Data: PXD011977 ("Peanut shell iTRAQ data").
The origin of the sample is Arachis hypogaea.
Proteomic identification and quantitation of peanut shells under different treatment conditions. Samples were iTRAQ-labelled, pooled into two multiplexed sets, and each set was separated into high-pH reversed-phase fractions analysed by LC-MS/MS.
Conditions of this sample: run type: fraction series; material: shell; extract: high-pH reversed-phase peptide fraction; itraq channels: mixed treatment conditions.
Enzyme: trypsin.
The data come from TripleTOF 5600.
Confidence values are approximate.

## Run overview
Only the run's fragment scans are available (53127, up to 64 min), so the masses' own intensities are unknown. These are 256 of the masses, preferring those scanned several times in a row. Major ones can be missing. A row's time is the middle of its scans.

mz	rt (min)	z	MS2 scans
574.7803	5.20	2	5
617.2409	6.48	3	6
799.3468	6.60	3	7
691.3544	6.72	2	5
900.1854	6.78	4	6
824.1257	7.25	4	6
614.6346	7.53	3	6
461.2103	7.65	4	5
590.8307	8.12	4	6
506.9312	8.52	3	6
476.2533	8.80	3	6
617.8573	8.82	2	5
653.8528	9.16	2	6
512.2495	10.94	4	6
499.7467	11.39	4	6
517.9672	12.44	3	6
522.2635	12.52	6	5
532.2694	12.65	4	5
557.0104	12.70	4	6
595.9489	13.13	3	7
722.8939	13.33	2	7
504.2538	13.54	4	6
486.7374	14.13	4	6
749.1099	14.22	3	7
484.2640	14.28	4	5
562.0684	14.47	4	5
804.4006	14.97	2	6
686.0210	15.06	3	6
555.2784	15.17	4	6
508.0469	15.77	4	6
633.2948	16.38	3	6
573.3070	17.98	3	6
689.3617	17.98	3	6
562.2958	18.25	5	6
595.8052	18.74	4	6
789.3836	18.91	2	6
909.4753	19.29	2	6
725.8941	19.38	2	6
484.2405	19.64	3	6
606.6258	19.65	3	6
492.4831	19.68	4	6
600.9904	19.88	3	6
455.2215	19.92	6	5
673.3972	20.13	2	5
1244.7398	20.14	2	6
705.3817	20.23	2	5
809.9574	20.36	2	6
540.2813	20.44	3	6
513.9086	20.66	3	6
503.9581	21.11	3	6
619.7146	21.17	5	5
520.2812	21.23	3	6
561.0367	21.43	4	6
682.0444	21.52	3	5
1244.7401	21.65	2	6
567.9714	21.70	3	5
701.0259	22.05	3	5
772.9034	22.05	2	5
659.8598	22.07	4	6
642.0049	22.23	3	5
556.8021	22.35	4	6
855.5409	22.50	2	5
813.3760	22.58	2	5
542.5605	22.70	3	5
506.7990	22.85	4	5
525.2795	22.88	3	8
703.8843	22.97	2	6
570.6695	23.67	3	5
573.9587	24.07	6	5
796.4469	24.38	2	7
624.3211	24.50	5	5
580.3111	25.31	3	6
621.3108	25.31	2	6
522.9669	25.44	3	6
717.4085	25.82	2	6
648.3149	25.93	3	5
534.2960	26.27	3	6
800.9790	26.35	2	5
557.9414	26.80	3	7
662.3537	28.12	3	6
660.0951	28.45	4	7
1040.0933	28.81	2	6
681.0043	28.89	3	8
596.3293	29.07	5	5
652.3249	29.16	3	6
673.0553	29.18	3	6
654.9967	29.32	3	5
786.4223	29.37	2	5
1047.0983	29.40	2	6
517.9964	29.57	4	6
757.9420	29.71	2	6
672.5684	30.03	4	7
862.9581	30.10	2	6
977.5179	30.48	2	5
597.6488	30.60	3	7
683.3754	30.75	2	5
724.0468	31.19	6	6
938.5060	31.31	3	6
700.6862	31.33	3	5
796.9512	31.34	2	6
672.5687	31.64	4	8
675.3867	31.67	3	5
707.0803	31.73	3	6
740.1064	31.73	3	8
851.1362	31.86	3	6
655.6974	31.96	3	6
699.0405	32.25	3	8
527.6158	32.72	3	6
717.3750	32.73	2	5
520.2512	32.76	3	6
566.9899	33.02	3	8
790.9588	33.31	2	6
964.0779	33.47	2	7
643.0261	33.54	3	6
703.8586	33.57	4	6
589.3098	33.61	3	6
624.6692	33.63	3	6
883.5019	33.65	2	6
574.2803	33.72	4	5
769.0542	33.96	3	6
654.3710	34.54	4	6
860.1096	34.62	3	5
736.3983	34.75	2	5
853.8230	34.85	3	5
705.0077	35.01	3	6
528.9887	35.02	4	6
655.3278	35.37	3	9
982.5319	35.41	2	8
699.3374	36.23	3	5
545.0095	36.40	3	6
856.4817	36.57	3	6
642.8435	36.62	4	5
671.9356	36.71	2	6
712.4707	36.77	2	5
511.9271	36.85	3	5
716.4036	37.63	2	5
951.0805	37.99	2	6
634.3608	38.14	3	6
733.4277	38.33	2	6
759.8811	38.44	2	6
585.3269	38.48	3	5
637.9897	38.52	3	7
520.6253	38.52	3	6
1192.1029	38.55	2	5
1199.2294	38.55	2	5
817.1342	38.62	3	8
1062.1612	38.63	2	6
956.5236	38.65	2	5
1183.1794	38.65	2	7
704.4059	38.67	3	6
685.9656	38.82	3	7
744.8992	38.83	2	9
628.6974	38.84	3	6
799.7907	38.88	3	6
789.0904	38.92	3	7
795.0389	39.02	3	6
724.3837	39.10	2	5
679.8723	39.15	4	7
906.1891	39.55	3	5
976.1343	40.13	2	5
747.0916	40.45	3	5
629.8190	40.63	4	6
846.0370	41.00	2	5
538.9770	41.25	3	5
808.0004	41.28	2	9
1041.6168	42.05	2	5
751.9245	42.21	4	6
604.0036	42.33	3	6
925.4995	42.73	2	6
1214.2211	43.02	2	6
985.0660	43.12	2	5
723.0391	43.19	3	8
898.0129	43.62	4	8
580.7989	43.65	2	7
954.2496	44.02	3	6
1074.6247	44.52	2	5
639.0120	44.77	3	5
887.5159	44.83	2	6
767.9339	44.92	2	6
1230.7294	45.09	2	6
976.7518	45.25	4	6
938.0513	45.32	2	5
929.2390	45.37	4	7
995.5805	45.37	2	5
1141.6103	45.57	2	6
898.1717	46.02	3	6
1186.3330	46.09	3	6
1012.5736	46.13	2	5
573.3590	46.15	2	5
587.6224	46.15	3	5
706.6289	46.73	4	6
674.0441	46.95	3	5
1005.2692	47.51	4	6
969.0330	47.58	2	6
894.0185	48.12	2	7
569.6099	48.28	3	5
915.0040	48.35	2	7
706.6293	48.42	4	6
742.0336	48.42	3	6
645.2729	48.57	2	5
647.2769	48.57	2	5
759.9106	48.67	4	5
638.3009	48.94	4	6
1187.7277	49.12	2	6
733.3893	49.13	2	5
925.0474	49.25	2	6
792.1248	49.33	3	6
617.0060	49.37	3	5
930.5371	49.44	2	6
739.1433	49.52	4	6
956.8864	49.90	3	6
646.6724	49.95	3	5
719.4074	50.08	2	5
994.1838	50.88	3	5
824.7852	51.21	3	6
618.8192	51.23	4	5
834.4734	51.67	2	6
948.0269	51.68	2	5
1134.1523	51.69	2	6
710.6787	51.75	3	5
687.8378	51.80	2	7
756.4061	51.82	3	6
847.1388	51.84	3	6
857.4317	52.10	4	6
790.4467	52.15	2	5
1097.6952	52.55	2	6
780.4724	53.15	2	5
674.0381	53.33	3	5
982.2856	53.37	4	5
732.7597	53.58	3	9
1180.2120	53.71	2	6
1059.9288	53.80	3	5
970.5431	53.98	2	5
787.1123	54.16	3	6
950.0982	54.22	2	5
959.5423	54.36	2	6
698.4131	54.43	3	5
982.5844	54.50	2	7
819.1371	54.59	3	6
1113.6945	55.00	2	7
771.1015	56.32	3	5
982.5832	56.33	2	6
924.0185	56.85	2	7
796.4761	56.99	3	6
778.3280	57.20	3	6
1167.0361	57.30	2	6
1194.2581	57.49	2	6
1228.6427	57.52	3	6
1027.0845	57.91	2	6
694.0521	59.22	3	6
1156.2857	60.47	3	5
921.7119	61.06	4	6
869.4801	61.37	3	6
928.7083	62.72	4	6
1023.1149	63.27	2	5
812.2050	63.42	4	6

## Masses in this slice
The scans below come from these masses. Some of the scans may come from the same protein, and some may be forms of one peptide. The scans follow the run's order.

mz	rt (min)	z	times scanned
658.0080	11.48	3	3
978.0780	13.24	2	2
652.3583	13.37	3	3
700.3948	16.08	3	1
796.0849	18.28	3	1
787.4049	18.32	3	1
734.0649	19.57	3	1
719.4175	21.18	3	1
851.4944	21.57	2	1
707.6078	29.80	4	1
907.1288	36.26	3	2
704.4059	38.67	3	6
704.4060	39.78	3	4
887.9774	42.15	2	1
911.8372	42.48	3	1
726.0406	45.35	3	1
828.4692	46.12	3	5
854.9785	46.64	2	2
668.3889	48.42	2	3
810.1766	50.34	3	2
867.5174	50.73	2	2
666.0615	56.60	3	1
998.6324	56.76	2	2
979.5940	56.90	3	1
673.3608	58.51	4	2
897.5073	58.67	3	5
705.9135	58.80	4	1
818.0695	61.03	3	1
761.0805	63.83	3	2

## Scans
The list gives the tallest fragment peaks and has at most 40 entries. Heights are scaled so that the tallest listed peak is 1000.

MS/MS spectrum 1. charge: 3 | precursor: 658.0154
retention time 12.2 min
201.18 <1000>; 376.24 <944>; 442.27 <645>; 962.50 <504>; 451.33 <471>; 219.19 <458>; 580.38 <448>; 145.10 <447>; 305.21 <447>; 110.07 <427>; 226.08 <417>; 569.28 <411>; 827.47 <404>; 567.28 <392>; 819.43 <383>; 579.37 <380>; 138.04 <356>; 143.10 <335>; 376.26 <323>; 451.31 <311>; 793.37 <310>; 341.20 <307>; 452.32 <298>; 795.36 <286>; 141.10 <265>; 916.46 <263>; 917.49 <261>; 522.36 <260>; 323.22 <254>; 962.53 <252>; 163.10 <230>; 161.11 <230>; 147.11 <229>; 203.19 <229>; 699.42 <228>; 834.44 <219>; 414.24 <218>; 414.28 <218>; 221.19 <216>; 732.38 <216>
Best hit: [+304.2054]-HIGSVEEPSTDEVIR
Assignment confidence: 90%
Ion assignments:
  110.07 imm. H
  305.21 cleaved tag
  341.20 b4-H2O^2
  414.28 a1
  442.27 b1
  699.42 b4
  732.38 y6
  793.37 b12^2
  819.43 y7
  916.46 y8

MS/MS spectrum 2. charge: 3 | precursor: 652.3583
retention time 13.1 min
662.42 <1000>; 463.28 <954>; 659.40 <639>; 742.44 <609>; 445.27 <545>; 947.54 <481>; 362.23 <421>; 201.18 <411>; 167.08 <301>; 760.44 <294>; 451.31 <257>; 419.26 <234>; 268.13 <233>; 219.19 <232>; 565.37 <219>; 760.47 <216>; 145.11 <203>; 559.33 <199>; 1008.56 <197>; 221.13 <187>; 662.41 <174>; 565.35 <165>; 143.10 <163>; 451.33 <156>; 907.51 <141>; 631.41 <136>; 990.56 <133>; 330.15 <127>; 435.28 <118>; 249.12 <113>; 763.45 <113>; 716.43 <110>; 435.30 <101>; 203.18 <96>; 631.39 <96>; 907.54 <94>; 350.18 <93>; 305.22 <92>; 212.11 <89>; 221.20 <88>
Best hit: [+304.2054]-GTPVTFTPSTPNK[+304.2054]
Assignment confidence: 99%
Ion assignments:
  221.13 TF-CO internal
  249.12 TF internal
  362.23 b1
  435.28 a2
  445.27 b2-H2O
  451.33 y1
  463.28 b2
  565.37 y2
  659.40 b4
  662.42 y3
  742.44 b5-H2O
  760.44 b5
  763.45 y4
  907.51 b6
  947.54 y6
  990.56 b7-H2O
  1008.56 b7

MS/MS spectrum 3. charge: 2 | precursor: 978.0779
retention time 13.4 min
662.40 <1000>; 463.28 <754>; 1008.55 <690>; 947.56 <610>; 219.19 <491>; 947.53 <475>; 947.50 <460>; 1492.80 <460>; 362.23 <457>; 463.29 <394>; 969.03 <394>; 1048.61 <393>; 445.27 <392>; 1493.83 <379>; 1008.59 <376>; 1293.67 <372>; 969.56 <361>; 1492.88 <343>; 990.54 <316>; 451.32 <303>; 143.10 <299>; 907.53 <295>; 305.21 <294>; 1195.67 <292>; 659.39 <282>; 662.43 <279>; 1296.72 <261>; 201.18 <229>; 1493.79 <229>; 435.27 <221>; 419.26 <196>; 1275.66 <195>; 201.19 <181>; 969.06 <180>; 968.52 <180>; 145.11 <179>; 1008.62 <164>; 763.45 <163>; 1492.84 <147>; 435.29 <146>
Same neutral mass as scan 2, at another charge and at about the same time. Recurring here: scan 2's b1, b2, b7, y1, y3, y4 and y6.
Best hit: [+304.2054]-GTPVTFTPSTPNK[+304.2054]
Assignment confidence: 99%
Ion assignments:
  362.23 b1
  435.29 a2
  445.27 b2-H2O
  451.32 y1
  463.28 b2
  662.40 y3
  763.45 y4
  907.53 b6
  947.56 y6
  969.06 parent-H2O^2
  969.56 parent-NH3^2
  990.54 b7-H2O
  1008.55 b7
  1048.61 y7
  1195.67 y8
  1296.72 y9
  1492.84 y11

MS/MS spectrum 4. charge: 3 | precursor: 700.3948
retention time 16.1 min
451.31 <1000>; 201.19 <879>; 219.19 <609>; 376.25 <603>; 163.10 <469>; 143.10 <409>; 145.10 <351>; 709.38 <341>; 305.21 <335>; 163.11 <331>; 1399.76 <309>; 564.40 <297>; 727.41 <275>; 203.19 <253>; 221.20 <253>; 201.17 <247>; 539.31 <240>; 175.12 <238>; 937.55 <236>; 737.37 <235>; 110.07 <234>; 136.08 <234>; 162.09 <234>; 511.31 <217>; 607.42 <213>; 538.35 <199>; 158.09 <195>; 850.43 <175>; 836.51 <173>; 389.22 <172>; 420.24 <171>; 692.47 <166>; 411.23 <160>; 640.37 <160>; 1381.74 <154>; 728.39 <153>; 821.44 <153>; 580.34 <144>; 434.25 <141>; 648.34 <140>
Best hit: [+304.2054]-AYTSPIASPNTQLK[+304.2054]
Assignment confidence: 75%
Ion assignments:
  136.08 imm. Y
  305.21 cleaved tag
  376.25 b1
  451.31 y1
  511.31 a2
  539.31 b2
  564.40 y2
  640.37 b3
  692.47 y3
  709.38 b4-H2O
  727.41 b4

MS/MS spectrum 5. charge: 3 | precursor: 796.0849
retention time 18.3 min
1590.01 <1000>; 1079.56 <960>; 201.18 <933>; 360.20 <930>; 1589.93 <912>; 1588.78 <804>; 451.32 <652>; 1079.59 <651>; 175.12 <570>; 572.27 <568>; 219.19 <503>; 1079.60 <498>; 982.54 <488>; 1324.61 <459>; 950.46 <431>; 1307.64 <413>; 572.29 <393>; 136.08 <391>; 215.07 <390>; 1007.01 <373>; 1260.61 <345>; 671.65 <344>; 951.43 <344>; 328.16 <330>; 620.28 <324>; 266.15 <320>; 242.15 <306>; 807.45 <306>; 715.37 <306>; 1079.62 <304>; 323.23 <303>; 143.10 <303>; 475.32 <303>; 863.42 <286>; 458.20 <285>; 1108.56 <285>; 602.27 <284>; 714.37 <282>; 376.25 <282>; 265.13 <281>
Best hit: [+304.2054]-GIGPSAGTSSGMPPAVITNPDR
Assignment confidence: 60%
Ion assignments:
  175.12 y1
  475.32 b2
  715.37 y6
  982.54 y9
  1079.59 y10
  1307.64 b12

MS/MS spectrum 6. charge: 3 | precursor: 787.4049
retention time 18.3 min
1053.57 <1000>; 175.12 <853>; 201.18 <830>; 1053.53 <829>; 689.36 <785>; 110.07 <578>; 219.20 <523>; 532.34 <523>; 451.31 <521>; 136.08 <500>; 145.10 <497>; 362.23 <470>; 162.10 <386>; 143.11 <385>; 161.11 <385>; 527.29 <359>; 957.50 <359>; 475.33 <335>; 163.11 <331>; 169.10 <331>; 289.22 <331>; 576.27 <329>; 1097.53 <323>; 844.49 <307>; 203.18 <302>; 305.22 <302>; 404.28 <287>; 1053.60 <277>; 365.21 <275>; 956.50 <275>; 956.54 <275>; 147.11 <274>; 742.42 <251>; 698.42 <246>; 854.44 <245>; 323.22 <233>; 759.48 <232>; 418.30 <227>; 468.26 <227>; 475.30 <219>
Best hit: [+304.2054]-GIGPSAGTSSGMPPAVITNADR
Assignment confidence: 90%
Ion assignments:
  175.12 y1
  362.23 b1
  475.33 b2
  527.29 y10^2
  532.34 b3
  576.27 y5
  689.36 y6
  698.42 b5-H2O
  844.49 b7
  956.50 y9
  1053.57 y10

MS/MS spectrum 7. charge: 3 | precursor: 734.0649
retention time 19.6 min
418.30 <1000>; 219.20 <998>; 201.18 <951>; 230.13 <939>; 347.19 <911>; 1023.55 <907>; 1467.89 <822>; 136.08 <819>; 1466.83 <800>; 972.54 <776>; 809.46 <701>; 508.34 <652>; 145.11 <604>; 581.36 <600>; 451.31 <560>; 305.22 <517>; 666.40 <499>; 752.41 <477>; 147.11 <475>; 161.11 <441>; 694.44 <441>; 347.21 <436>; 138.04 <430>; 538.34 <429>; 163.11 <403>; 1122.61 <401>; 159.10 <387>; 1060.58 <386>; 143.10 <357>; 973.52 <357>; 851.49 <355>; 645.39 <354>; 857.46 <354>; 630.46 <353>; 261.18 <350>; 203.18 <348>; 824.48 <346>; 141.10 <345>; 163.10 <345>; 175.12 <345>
Best hit: [+304.2054]-LYLDYSGTGTGTGTGK[+304.2054] picked at isotope +1
Assignment confidence: 99%
Ion assignments:
  136.08 imm. Y
  418.30 b1
  451.31 y1
  508.34 y2
  581.36 b2
  666.40 y4
  694.44 b3
  809.46 b4
  824.48 y6
  972.54 b5
  1122.61 y10-H2O

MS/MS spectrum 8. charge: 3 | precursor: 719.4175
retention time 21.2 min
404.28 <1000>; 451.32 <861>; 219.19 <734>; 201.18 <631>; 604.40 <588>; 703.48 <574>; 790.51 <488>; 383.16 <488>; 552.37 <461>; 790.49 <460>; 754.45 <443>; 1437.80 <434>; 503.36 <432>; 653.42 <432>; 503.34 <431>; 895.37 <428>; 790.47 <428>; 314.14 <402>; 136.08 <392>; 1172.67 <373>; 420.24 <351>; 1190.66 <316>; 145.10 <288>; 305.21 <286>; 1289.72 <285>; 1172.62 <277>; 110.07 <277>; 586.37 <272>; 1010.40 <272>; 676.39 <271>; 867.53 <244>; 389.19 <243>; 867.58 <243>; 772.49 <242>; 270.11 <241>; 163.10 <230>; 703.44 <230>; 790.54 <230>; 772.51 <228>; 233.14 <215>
Best hit: [+304.2054]-VVTVSPTDSVLTTTK[+304.2054]
Assignment confidence: 99%
Ion assignments:
  305.21 cleaved tag
  404.28 b1
  451.32 y1
  503.36 b2
  552.37 y2
  604.40 b3
  653.42 y3
  703.48 b4
  754.45 y4
  772.49 b5-H2O
  790.49 b5
  867.53 y5
  1172.67 b9-H2O
  1190.66 b9
  1289.72 b10

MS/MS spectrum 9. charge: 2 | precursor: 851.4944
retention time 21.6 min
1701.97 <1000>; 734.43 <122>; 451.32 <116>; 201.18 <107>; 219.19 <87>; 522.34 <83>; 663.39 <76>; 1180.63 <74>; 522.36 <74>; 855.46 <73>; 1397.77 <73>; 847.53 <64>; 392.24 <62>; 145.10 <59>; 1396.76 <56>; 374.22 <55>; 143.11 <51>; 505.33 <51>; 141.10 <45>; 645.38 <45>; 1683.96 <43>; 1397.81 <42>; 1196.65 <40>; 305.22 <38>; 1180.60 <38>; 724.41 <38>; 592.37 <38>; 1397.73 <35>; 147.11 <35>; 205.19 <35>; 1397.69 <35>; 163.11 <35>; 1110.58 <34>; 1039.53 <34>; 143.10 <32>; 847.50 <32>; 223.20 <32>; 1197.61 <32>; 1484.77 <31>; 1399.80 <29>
Best hit: [+304.2054]-SLSAALMSDAK[+304.2054]
Assignment confidence: 99%
Ion assignments:
  392.24 b1
  451.32 y1
  505.33 b2
  522.36 y2
  592.37 b3
  645.38 b4-H2O
  663.39 b4
  724.41 y4
  734.43 b5
  847.53 b6
  855.46 y5
  1180.63 b9
  1701.97 parent

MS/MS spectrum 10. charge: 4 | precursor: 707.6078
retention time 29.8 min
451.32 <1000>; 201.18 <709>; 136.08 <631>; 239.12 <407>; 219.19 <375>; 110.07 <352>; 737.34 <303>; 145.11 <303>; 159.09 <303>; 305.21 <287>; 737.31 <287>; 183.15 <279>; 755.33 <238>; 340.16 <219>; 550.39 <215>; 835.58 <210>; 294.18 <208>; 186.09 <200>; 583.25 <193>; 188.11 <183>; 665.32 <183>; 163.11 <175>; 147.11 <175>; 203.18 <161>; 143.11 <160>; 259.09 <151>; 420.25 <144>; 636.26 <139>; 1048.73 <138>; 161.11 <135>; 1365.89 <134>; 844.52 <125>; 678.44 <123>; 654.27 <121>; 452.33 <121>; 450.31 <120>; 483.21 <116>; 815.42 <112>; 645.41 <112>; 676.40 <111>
Best hit: THTQDATPLTLGQEFSGYTTQVK[+304.2054]
Assignment confidence: 90%
Ion assignments:
  110.07 imm. H
  136.08 imm. Y
  239.12 b2
  305.21 cleaved tag
  340.16 b3
  451.32 y1
  550.39 y2
  583.25 b5
  678.44 y3
  737.31 b7-H2O
  755.33 b7

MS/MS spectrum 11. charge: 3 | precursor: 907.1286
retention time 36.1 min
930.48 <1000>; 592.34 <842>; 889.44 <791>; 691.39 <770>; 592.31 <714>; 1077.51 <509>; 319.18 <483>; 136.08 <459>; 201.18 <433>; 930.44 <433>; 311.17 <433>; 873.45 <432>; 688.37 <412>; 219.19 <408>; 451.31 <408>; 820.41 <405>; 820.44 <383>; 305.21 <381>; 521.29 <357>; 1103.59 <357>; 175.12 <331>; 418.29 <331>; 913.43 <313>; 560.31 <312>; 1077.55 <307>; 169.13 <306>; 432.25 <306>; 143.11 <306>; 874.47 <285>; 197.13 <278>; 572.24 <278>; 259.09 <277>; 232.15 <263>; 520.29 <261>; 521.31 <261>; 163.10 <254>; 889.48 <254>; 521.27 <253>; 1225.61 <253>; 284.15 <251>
Best hit: [+304.2054]-TDAVESPVNYDFFGGQQQLSGR
Assignment confidence: 99%
Ion assignments:
  136.08 imm. Y
  169.13 PV-CO internal
  175.12 y1
  197.13 PV internal
  305.21 cleaved tag
  432.25 y4
  521.29 b2
  560.31 y5
  688.37 y6
  691.39 b4
  820.44 b5
  873.45 y8
  889.44 b6-H2O
  913.43 y9-NH3
  930.48 y9
  1077.55 y10
  1103.59 b8

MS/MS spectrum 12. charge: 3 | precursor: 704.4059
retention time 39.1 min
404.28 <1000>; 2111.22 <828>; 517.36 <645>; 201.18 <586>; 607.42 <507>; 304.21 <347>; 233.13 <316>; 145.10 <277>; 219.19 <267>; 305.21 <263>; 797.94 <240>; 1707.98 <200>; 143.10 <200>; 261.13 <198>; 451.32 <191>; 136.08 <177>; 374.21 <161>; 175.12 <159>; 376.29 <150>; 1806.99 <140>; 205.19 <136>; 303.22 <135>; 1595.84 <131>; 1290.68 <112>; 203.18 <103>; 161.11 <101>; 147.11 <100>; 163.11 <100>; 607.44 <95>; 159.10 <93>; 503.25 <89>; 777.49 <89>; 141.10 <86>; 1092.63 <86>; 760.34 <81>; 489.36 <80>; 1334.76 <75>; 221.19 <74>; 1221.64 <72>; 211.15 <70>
Best hit: [+304.2054]-VLPYLEQELDK[+304.2054]R
Assignment confidence: 99%
Ion assignments:
  136.08 imm. Y
  175.12 y1
  233.13 PY-CO internal
  261.13 PY internal
  304.21 y2^2
  374.21 LPY internal
  376.29 a1
  404.28 b1
  489.36 a2
  503.25 PYLE internal
  517.36 b2
  607.42 y2
  777.49 b4
  797.94 y10^2
  1092.63 y6
  1334.76 y8
  1707.98 y11

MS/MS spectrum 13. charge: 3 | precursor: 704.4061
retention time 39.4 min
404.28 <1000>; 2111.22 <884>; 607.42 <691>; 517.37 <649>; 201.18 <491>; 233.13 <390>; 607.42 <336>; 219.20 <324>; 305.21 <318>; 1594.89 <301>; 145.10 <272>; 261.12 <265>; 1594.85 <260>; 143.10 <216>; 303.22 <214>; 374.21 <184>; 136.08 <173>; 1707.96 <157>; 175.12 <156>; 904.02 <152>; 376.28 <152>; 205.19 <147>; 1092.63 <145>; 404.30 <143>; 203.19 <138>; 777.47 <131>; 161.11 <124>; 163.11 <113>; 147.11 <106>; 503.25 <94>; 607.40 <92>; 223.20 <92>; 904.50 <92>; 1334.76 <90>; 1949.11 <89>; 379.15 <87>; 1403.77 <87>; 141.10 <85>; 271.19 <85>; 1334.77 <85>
Same precursor as scan 12 and at about the same time. Recurring here: scan 12's b1, b2, y1, y2, y6, y8 and y11.
Best hit: [+304.2054]-VLPYLEQELDK[+304.2054]R
Assignment confidence: 99%
Ion assignments:
  136.08 imm. Y
  175.12 y1
  305.21 cleaved tag
  374.21 LPY internal
  376.28 a1
  404.28 b1
  503.25 PYLE internal
  517.37 b2
  607.42 y2
  1092.63 y6
  1334.76 y8
  1594.89 y10
  1707.96 y11
  2111.22 parent

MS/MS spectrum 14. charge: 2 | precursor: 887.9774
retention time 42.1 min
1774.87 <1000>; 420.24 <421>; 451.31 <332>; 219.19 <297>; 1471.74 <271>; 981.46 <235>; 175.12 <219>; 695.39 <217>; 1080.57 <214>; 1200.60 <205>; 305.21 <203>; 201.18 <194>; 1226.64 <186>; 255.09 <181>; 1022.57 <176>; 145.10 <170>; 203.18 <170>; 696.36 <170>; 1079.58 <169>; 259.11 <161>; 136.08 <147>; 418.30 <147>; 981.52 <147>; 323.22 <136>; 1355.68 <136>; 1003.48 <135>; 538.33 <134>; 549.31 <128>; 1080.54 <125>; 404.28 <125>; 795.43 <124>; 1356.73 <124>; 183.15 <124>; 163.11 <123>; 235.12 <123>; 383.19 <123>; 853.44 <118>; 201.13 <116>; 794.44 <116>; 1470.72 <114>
Best hit: [+304.2054]-DEFGVEVPIYFR
Assignment confidence: 99%
Ion assignments:
  136.08 imm. Y
  175.12 y1
  305.21 cleaved tag
  420.24 b1
  695.39 y5
  696.36 b3
  794.44 y6
  1022.57 y8
  1079.58 y9
  1080.54 b7
  1226.64 y10
  1355.68 y11

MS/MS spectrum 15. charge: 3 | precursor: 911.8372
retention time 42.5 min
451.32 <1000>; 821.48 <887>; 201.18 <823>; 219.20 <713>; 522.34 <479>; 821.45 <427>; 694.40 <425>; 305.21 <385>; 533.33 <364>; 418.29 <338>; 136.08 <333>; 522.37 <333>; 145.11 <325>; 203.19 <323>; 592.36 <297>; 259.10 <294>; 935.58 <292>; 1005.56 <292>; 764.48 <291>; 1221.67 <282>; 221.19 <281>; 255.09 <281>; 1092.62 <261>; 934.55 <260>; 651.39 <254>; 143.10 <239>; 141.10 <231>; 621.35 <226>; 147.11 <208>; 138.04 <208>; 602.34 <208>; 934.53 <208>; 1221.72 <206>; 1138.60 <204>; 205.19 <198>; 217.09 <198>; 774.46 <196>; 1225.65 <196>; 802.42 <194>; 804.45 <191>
Best hit: [+304.2054]-SSLTQLASEISSSSTADIEAK[+304.2054]
Assignment confidence: 90%
Ion assignments:
  305.21 cleaved tag
  451.32 y1
  592.36 b3
  764.48 y4
  804.45 b5-NH3
  934.55 b6
  1092.62 b8
  1221.67 b9
  1225.65 y9

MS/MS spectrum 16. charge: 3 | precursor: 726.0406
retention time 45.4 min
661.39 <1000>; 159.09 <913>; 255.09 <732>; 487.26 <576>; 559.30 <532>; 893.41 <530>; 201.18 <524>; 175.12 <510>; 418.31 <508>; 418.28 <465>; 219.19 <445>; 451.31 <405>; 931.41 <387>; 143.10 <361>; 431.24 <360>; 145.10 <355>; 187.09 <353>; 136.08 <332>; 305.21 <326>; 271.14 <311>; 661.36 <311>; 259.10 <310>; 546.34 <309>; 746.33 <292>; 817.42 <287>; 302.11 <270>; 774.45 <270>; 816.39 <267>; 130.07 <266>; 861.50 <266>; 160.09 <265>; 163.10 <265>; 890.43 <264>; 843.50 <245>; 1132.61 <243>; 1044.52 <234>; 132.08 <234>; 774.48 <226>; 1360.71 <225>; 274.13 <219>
Best hit: [+304.2054]-LQDISAAELDWAQAANR
Assignment confidence: 99%
Ion assignments:
  159.09 imm. W
  175.12 y1
  271.14 AQA internal
  431.24 y4
  559.30 y5
  661.39 b3
  774.48 b4
  843.50 b5-H2O
  861.50 b5
  1044.52 y9
  1132.61 b8
  1360.71 b10

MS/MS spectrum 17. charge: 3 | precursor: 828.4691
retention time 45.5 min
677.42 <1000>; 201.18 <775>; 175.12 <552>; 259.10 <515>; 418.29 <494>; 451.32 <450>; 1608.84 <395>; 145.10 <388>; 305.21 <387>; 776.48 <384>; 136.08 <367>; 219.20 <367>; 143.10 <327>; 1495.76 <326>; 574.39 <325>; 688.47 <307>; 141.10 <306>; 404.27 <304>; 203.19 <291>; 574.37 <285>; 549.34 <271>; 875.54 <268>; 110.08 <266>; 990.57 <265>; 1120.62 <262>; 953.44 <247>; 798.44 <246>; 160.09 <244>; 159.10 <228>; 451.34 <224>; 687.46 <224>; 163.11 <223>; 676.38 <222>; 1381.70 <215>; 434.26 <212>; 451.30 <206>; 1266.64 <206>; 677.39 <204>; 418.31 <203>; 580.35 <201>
Best hit: [+304.2054]-LGVLSSEEFDNLVVPEK[+304.2054]
Assignment confidence: 99%
Ion assignments:
  305.21 cleaved tag
  418.29 b1
  451.32 y1
  574.39 b3
  580.35 y2
  677.42 y3
  687.46 b4
  776.48 y4
  875.54 y5
  990.57 b7
  1381.70 b10
  1495.76 b11
  1608.84 b12

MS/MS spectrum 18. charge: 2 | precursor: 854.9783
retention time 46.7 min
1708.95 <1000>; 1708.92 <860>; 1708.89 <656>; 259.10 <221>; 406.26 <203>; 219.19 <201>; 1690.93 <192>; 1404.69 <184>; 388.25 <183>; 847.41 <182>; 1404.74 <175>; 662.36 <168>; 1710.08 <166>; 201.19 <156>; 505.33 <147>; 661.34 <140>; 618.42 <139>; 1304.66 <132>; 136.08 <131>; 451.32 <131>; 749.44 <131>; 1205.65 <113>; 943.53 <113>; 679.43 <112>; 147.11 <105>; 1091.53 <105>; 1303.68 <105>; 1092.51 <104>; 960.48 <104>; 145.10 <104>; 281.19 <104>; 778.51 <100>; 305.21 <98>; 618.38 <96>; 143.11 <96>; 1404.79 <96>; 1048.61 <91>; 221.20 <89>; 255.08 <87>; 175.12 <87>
Best hit: [+304.2054]-TVLMLADQMINR
Assignment confidence: 99%
Ion assignments:
  175.12 y1
  305.21 cleaved tag
  406.26 b1
  505.33 b2
  618.42 b3
  661.34 y5
  749.44 b4
  847.41 y7
  960.48 y8
  1048.61 b7
  1091.53 y9
  1303.68 y11
  1708.92 parent

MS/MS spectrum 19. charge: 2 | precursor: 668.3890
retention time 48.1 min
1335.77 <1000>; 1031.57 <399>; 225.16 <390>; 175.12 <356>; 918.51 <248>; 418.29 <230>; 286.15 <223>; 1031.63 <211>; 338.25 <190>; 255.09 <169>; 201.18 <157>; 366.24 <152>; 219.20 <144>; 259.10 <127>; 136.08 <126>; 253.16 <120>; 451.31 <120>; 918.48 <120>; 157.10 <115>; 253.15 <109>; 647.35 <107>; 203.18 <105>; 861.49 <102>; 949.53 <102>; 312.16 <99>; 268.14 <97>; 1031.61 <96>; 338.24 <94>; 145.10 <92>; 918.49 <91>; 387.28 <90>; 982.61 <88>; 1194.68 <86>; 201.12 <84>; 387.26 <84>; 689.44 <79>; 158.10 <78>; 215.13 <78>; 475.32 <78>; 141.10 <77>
Best hit: [+304.2054]-IGTLMELVR
Assignment confidence: 99%
Ion assignments:
  175.12 y1
  387.28 y3
  418.29 b1
  475.32 b2
  647.35 y5
  689.44 b4
  861.49 y7
  918.51 y8
  949.53 b6

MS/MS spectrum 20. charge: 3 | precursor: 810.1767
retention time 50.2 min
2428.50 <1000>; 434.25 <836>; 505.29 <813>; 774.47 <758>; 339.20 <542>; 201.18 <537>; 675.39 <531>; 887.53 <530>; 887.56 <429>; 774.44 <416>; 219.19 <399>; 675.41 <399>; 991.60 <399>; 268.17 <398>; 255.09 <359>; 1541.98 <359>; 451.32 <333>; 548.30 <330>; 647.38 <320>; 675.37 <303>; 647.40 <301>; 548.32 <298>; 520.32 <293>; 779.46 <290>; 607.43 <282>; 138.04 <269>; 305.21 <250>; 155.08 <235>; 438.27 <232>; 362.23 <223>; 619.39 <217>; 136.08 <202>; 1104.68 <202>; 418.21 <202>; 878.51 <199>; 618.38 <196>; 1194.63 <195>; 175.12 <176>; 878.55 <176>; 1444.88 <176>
Best hit: [+304.2054]-EAIGVIPGLAVILVGDRK[+304.2054]
Assignment confidence: 99%
Ion assignments:
  268.17 IPG internal
  305.21 cleaved tag
  434.25 b1
  438.27 PGLAV internal
  451.32 y1
  505.29 b2
  607.43 y2
  618.38 b3
  647.40 a4
  675.39 b4
  774.47 b5
  779.46 y4
  887.56 b6
  991.60 y6
  1104.68 y7
  1444.88 y11
  1541.98 y12
  2428.50 parent

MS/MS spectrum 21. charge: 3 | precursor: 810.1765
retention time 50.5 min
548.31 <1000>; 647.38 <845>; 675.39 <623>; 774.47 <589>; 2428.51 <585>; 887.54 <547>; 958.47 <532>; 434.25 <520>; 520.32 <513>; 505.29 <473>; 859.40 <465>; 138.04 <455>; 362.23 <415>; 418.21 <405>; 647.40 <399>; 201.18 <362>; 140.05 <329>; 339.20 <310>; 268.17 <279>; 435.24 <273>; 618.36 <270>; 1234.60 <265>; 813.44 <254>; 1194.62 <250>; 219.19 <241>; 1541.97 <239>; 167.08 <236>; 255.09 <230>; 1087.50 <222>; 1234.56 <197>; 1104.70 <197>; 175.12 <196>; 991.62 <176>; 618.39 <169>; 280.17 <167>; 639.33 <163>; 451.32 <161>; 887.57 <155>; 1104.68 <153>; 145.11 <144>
The same precursor as scan 20 and at about the same time. Recurring here: that scan's b3, b4, b5, b6, y1, y6, y7 and y12.
Best hit: [+304.2054]-EAIGVIPGLAVILVGDRK[+304.2054]
Assignment confidence: 99%
Ion assignments:
  339.20 PGLA internal
  434.25 b1
  451.32 y1
  505.29 b2
  618.39 b3
  647.40 a4
  675.39 b4
  774.47 b5
  887.54 b6
  991.62 y6
  1104.70 y7
  1541.97 y12
  2428.51 parent

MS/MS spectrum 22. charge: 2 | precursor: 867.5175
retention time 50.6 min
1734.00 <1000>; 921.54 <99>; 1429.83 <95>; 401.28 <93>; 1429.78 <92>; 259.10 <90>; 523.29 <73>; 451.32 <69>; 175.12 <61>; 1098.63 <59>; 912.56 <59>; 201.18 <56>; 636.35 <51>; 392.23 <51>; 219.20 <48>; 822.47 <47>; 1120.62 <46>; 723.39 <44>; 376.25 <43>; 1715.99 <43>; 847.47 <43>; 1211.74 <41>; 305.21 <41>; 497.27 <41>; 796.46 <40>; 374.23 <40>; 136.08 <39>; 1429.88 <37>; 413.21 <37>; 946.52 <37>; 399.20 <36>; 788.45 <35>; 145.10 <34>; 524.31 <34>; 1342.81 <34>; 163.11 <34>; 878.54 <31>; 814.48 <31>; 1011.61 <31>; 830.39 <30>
Best hit: [+304.2054]-SMLSVVPLSDILR
Assignment confidence: 99%
Ion assignments:
  175.12 y1
  305.21 cleaved tag
  401.28 y3
  523.29 b2
  723.39 b4
  796.46 y7-NH3
  822.47 b5
  912.56 y8
  921.54 b6
  1011.61 y9
  1098.63 y10
  1211.74 y11

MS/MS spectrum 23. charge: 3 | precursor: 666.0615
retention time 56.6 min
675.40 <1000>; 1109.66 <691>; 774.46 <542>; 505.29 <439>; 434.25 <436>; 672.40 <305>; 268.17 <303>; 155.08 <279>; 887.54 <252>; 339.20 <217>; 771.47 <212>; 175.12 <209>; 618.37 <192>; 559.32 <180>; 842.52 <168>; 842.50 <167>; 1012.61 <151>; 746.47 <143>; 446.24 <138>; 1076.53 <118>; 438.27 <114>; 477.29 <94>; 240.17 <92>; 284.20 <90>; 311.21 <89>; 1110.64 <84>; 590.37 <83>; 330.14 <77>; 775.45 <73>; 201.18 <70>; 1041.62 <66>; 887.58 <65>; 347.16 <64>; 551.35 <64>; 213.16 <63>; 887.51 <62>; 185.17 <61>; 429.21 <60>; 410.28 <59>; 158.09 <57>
Relative to scan 21, the neutral mass is about 432.34 Da lighter. The peaks in common include that scan's b1, b2, b4, b5 and b6.
Best hit: [+304.2054]-EAIGVIPGLAVILVGDR
Assignment confidence: 99%
Ion assignments:
  158.09 y1-NH3
  175.12 y1
  213.16 VI internal
  268.17 IPG internal
  284.20 LAV internal
  330.14 y3-NH3
  339.20 PGLA internal
  347.16 y3
  429.21 y4-NH3
  434.25 b1
  446.24 y4
  477.29 a2
  505.29 b2
  551.35 PGLAVI internal
  559.32 y5
  618.37 b3
  672.40 y6
  675.40 b4
  746.47 y15^2
  771.47 y7
  774.46 b5
  842.50 y8
  887.54 b6
  1012.61 y10
  1041.62 b8
  1109.66 y11

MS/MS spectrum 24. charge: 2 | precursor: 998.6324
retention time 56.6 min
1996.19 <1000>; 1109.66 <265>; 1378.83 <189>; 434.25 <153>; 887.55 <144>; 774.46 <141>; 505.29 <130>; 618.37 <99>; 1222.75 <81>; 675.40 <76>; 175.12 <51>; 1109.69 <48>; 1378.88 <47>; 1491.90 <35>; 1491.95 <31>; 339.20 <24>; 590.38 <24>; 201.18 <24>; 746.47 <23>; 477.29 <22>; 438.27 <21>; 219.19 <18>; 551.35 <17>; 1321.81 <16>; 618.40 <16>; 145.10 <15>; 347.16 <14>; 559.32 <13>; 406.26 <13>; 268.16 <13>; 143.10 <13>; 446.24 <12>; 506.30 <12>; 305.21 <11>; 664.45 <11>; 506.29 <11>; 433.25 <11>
Same neutral mass as scan 23, at another charge and at about the same time. Shared peaks include scan 23's b5, b6, y1, y3, y4, y5, y11 and y15^2.
Best hit: [+304.2054]-EAIGVIPGLAVILVGDR
Assignment confidence: 99%
Ion assignments:
  175.12 y1
  268.16 IPG internal
  305.21 cleaved tag
  339.20 PGLA internal
  347.16 y3
  406.26 a1
  434.25 b1
  438.27 PGLAV internal
  446.24 y4
  477.29 a2
  505.29 b2
  551.35 PGLAVI internal
  559.32 y5
  590.38 a3
  618.37 b3
  675.40 b4
  746.47 y15^2
  774.46 b5
  887.55 b6
  1109.66 y11
  1222.75 y12
  1321.81 y13
  1378.83 y14
  1491.90 y15
  1996.19 parent

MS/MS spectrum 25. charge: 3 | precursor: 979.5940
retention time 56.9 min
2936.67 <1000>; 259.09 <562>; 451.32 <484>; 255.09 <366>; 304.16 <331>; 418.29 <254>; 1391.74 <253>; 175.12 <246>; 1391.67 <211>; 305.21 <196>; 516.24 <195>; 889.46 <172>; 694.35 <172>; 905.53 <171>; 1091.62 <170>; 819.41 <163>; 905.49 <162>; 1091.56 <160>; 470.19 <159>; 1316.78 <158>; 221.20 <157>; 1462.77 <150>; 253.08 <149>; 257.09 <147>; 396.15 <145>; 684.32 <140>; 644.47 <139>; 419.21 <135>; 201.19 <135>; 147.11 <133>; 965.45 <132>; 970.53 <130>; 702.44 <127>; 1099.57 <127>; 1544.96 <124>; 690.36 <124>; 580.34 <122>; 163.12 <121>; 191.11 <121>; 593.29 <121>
Best hit: [+304.2054]-LVNALVAAGK[+304.2054]PYELIIFPDER
Assignment confidence: 90%
Ion assignments:
  175.12 y1
  304.16 y2
  305.21 cleaved tag
  516.24 y4
  702.44 b4

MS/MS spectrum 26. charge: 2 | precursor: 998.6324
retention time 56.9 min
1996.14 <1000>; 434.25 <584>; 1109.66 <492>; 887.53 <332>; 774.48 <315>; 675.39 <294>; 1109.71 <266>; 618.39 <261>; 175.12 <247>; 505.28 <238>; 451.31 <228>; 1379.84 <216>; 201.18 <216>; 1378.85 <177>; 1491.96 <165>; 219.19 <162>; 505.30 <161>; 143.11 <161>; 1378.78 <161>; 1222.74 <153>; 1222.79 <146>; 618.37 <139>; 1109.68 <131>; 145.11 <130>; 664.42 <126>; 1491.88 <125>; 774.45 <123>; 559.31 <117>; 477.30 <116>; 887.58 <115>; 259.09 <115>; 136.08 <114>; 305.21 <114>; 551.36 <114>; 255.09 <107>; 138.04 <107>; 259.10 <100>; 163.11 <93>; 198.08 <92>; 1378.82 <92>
Same precursor as scan 24 and at about the same time. Shared peaks include scan 24's b4, b5, b6, y1, y5, y11, y12 and y14.
Best hit: [+304.2054]-EAIGVIPGLAVILVGDR
Assignment confidence: 99%
Ion assignments:
  175.12 y1
  434.25 b1
  477.30 a2
  505.30 b2
  559.31 y5
  618.39 b3
  675.39 b4
  774.48 b5
  887.53 b6
  1109.66 y11
  1222.74 y12
  1378.85 y14

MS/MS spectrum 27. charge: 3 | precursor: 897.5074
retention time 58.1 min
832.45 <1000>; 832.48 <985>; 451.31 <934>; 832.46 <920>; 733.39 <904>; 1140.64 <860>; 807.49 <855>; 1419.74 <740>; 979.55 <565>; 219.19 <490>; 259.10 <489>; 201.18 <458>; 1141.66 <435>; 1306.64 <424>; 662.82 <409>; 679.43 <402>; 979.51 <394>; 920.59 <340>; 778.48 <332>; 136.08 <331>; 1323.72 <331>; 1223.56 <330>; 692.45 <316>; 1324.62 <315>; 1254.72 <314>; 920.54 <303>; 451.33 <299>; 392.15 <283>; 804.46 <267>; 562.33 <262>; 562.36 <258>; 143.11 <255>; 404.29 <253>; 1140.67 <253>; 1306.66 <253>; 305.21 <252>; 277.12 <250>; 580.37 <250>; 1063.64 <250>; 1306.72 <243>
Best hit: [+304.2054]-LEDAVFEDTIIGYIDLQK[+304.2054]
Assignment confidence: 90%
Ion assignments:
  136.08 imm. Y
  305.21 cleaved tag
  451.31 y1
  562.33 y7-NH3^2
  562.36 y2-NH3
  692.45 y3
  733.39 b4
  807.49 y4
  832.46 b5
  920.59 y5
  979.55 b6
  1140.67 y7
  1306.64 b9-H2O
  1419.74 b10-H2O

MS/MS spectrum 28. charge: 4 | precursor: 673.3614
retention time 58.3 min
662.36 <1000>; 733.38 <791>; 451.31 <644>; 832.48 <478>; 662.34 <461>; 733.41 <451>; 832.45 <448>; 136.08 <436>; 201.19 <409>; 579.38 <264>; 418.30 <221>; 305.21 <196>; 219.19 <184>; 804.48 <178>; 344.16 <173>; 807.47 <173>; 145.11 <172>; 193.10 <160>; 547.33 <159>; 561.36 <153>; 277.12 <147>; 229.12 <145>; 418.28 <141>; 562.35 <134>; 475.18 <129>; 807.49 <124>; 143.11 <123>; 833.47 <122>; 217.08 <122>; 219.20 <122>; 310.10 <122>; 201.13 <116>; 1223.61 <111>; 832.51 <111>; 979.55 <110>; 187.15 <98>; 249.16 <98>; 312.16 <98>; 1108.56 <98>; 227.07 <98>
The same neutral mass as scan 27, at another charge and at about the same time. The peaks in common include scan 27's b5, b6, y1 and y4.
Best hit: [+304.2054]-LEDAVFEDTIIGYIDLQK[+304.2054]
Assignment confidence: 99%
Ion assignments:
  136.08 imm. Y
  201.13 ID-CO internal
  217.08 DT internal
  229.12 ID internal
  305.21 cleaved tag
  418.30 b1
  451.31 y1
  547.33 b2
  561.36 y2-H2O
  562.35 y2-NH3
  579.38 y2
  662.36 b3
  733.41 b4
  804.48 a5
  807.49 y4
  832.48 b5
  979.55 b6
  1223.61 b8

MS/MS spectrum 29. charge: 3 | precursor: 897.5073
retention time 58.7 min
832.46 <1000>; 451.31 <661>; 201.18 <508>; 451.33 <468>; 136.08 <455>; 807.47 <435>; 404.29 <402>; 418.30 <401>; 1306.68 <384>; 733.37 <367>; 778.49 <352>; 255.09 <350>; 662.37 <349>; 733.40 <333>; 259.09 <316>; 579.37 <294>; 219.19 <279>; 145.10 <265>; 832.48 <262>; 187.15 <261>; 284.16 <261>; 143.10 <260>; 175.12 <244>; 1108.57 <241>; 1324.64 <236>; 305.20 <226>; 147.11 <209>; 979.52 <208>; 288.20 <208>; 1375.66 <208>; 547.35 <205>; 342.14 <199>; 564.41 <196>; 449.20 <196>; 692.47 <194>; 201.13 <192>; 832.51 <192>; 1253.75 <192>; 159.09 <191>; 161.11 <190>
Same precursor as scan 27. The peaks in common include scan 27's b4, b5, y1 and y3.
Best hit: [+304.2054]-LEDAVFEDTIIGYIDLQK[+304.2054]
Assignment confidence: 99%
Ion assignments:
  136.08 imm. Y
  418.30 b1
  449.20 GYID internal
  451.31 y1
  547.35 b2
  579.37 y2
  662.37 b3
  692.47 y3
  733.40 b4
  832.48 b5
  1108.57 b7
  1253.75 y8
  1324.64 b9

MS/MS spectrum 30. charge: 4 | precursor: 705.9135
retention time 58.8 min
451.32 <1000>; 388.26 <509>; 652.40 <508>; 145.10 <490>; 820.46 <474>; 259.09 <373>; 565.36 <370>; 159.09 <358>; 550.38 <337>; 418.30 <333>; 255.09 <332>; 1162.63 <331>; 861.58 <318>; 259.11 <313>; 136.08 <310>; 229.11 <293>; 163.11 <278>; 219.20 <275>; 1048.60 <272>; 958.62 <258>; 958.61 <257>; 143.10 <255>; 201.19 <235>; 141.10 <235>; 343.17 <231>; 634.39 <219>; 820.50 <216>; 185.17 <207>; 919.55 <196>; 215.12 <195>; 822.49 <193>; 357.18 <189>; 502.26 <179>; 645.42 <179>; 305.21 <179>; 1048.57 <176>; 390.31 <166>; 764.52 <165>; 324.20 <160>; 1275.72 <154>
Best hit: [+304.2054]-LFSPAVENILVLDFPPTIVK[+304.2054]
Assignment confidence: 99%
Ion assignments:
  305.21 cleaved tag
  390.31 a1
  418.30 b1
  451.32 y1
  550.38 y2
  565.36 b2
  634.39 b3-H2O
  652.40 b3
  764.52 y4
  820.50 b5
  861.58 y5
  919.55 b6
  958.62 y6
  1048.60 b7
  1162.63 b8
  1275.72 b9

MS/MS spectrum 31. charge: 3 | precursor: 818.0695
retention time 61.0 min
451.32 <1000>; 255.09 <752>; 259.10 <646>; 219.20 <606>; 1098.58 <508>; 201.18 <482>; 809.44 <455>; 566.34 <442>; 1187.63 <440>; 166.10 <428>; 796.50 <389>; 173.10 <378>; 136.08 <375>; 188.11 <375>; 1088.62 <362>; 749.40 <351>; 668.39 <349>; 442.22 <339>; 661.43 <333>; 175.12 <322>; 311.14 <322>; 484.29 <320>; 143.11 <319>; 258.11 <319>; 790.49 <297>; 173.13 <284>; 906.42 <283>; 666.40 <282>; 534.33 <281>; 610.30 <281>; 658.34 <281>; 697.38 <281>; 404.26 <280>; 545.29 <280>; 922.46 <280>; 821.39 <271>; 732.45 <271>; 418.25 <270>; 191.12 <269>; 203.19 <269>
Best hit: unassigned

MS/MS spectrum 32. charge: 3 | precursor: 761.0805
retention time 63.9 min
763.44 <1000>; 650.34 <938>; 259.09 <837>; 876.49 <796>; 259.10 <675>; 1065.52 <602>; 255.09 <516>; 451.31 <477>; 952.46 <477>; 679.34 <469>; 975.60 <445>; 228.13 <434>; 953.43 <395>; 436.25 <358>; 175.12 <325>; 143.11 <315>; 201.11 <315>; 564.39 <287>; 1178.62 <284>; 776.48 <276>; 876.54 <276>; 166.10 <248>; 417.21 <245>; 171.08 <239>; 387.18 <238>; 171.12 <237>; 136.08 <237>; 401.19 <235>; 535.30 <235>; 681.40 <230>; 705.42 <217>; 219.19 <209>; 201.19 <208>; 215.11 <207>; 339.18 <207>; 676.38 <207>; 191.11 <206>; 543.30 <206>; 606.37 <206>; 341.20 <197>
Best hit: [+304.2054]-MVDILVQILGSEEFVER
Assignment confidence: 99%
Ion assignments:
  175.12 y1
  387.18 LGSE internal
  436.25 b1
  650.34 b3
  679.34 y5
  763.44 b4
  975.60 b6
  1065.52 y9
  1178.62 y10

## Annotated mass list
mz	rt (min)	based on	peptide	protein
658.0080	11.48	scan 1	[+304.2054]-HIGSVEEPSTDEVIR	Apoptosis inhibitor 5 (A0A445DQT5)
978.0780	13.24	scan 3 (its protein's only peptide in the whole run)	[+304.2054]-GTPVTFTPSTPNK[+304.2054]	Uncharacterized protein (A0A445D4A2) (rests on one peptide)
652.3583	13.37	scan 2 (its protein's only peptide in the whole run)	[+304.2054]-GTPVTFTPSTPNK[+304.2054]	Uncharacterized protein (A0A445D4A2) (rests on one peptide)
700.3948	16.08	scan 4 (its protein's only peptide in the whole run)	[+304.2054]-AYTSPIASPNTQLK[+304.2054] (uncertain)	Cytochrome b561 and DOMON domain-containing protein (A0A445DJG1), if the peptide is right (rests on one peptide)
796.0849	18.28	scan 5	[+304.2054]-GIGPSAGTSSGMPPAVITNPDR (uncertain)	a variant or close relative of non-specific serine/threonine protein kinase (A0A445EP82), if the peptide is right
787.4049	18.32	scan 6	[+304.2054]-GIGPSAGTSSGMPPAVITNADR	non-specific serine/threonine protein kinase (A0A445EP82)
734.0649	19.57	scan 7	[+304.2054]-LYLDYSGTGTGTGTGK[+304.2054] picked at isotope +1	CBS domain-containing protein (A0A445C218)
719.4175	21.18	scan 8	[+304.2054]-VVTVSPTDSVLTTTK[+304.2054]	CBS domain-containing protein (A0A445C218)
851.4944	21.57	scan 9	[+304.2054]-SLSAALMSDAK[+304.2054]	Thylakoid lumenal 17.4 kDa protein (A0A445BSA5)
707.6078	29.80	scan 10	THTQDATPLTLGQEFSGYTTQVK[+304.2054]	fumarate hydratase (A0A445ARD2)
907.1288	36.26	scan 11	[+304.2054]-TDAVESPVNYDFFGGQQQLSGR	Uncharacterized protein (A0A445EJI4)
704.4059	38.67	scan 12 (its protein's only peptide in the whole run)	[+304.2054]-VLPYLEQELDK[+304.2054]R	glyoxylate reductase (NADP(+)) (A0A444XCB6) (rests on one peptide)
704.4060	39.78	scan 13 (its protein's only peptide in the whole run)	[+304.2054]-VLPYLEQELDK[+304.2054]R	glyoxylate reductase (NADP(+)) (A0A444XCB6) (rests on one peptide)
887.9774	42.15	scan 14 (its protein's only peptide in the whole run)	[+304.2054]-DEFGVEVPIYFR	Putative L-cysteine desulfhydrase (A0A444XJB6) (rests on one peptide)
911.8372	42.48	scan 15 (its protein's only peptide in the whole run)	[+304.2054]-SSLTQLASEISSSSTADIEAK[+304.2054]	Protein DETOXIFICATION (A0A444XV78) (rests on one peptide)
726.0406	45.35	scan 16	[+304.2054]-LQDISAAELDWAQAANR	Uncharacterized protein (A0A445EJI4)
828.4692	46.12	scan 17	[+304.2054]-LGVLSSEEFDNLVVPEK[+304.2054]	fumarate hydratase (A0A445ARD2)
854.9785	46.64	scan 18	[+304.2054]-TVLMLADQMINR	non-specific serine/threonine protein kinase (A0A445EP82)
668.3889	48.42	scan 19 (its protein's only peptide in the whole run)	[+304.2054]-IGTLMELVR	adenylate kinase (A0A445A3I9) (rests on one peptide)
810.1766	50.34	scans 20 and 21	[+304.2054]-EAIGVIPGLAVILVGDRK[+304.2054]	Uncharacterized protein (A0A444ZM28)
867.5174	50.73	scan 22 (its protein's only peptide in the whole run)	[+304.2054]-SMLSVVPLSDILR	C2 domain-containing protein (A0A444X1A4) (rests on one peptide)
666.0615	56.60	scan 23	[+304.2054]-EAIGVIPGLAVILVGDR	Uncharacterized protein (A0A444ZM28)
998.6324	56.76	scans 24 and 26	[+304.2054]-EAIGVIPGLAVILVGDR	Uncharacterized protein (A0A444ZM28)
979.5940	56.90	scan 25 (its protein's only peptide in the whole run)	[+304.2054]-LVNALVAAGK[+304.2054]PYELIIFPDER	Dipeptidyl peptidase (A0A445BSD1) (rests on one peptide)
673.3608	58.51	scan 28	[+304.2054]-LEDAVFEDTIIGYIDLQK[+304.2054]	Thylakoid lumenal 17.4 kDa protein (A0A445BSA5)
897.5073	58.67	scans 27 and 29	[+304.2054]-LEDAVFEDTIIGYIDLQK[+304.2054]	Thylakoid lumenal 17.4 kDa protein (A0A445BSA5)
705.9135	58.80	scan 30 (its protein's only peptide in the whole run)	[+304.2054]-LFSPAVENILVLDFPPTIVK[+304.2054]	Stress-response A/B barrel domain-containing protein (A0A445E527) (rests on one peptide)
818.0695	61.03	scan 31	unlabelled	-
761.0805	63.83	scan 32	[+304.2054]-MVDILVQILGSEEFVER	Apoptosis inhibitor 5 (A0A445DQT5)

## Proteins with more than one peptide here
- Scans 1 and 32: 2 peptides of Apoptosis inhibitor 5 (Ahy_A03g011478, A0A445DQT5). These scans cover residues 106-122 and 147-161 of its 559 residues.
- Scans 6 and 18: 2 peptides of non-specific serine/threonine protein kinase (Ahy_A01g001650, A0A445EP82). These scans cover residues 104-115 and 326-347 of its 473 residues. Scan 5 may belong here too.
- Scans 7 and 8: 2 peptides of CBS domain-containing protein (Ahy_A08g041211, A0A445C218). These scans cover residues 223-237 and 479-494 of its 540 residues.
- Scans 9, 27, 28 and 29: 2 peptides of Thylakoid lumenal 17.4 kDa protein (Ahy_A08g037986, A0A445BSA5). These scans cover residues 156-166 and 227-244 of its 263 residues.
- Scans 10 and 17: 2 peptides of fumarate hydratase (Ahy_B01g053249, A0A445ARD2). These scans cover residues 220-242 and 475-491 of its 497 residues.
- Scans 11 and 16: 2 peptides of Uncharacterized protein (Ahy_A01g000176, A0A445EJI4). These scans cover residues 158-179 and 1553-1569 of its 1760 residues.
- Scans 20, 21, 23, 24 and 26: 2 peptides of Uncharacterized protein (Ahy_B04g071954, A0A444ZM28). These scans cover residues 109-126 of its 375 residues.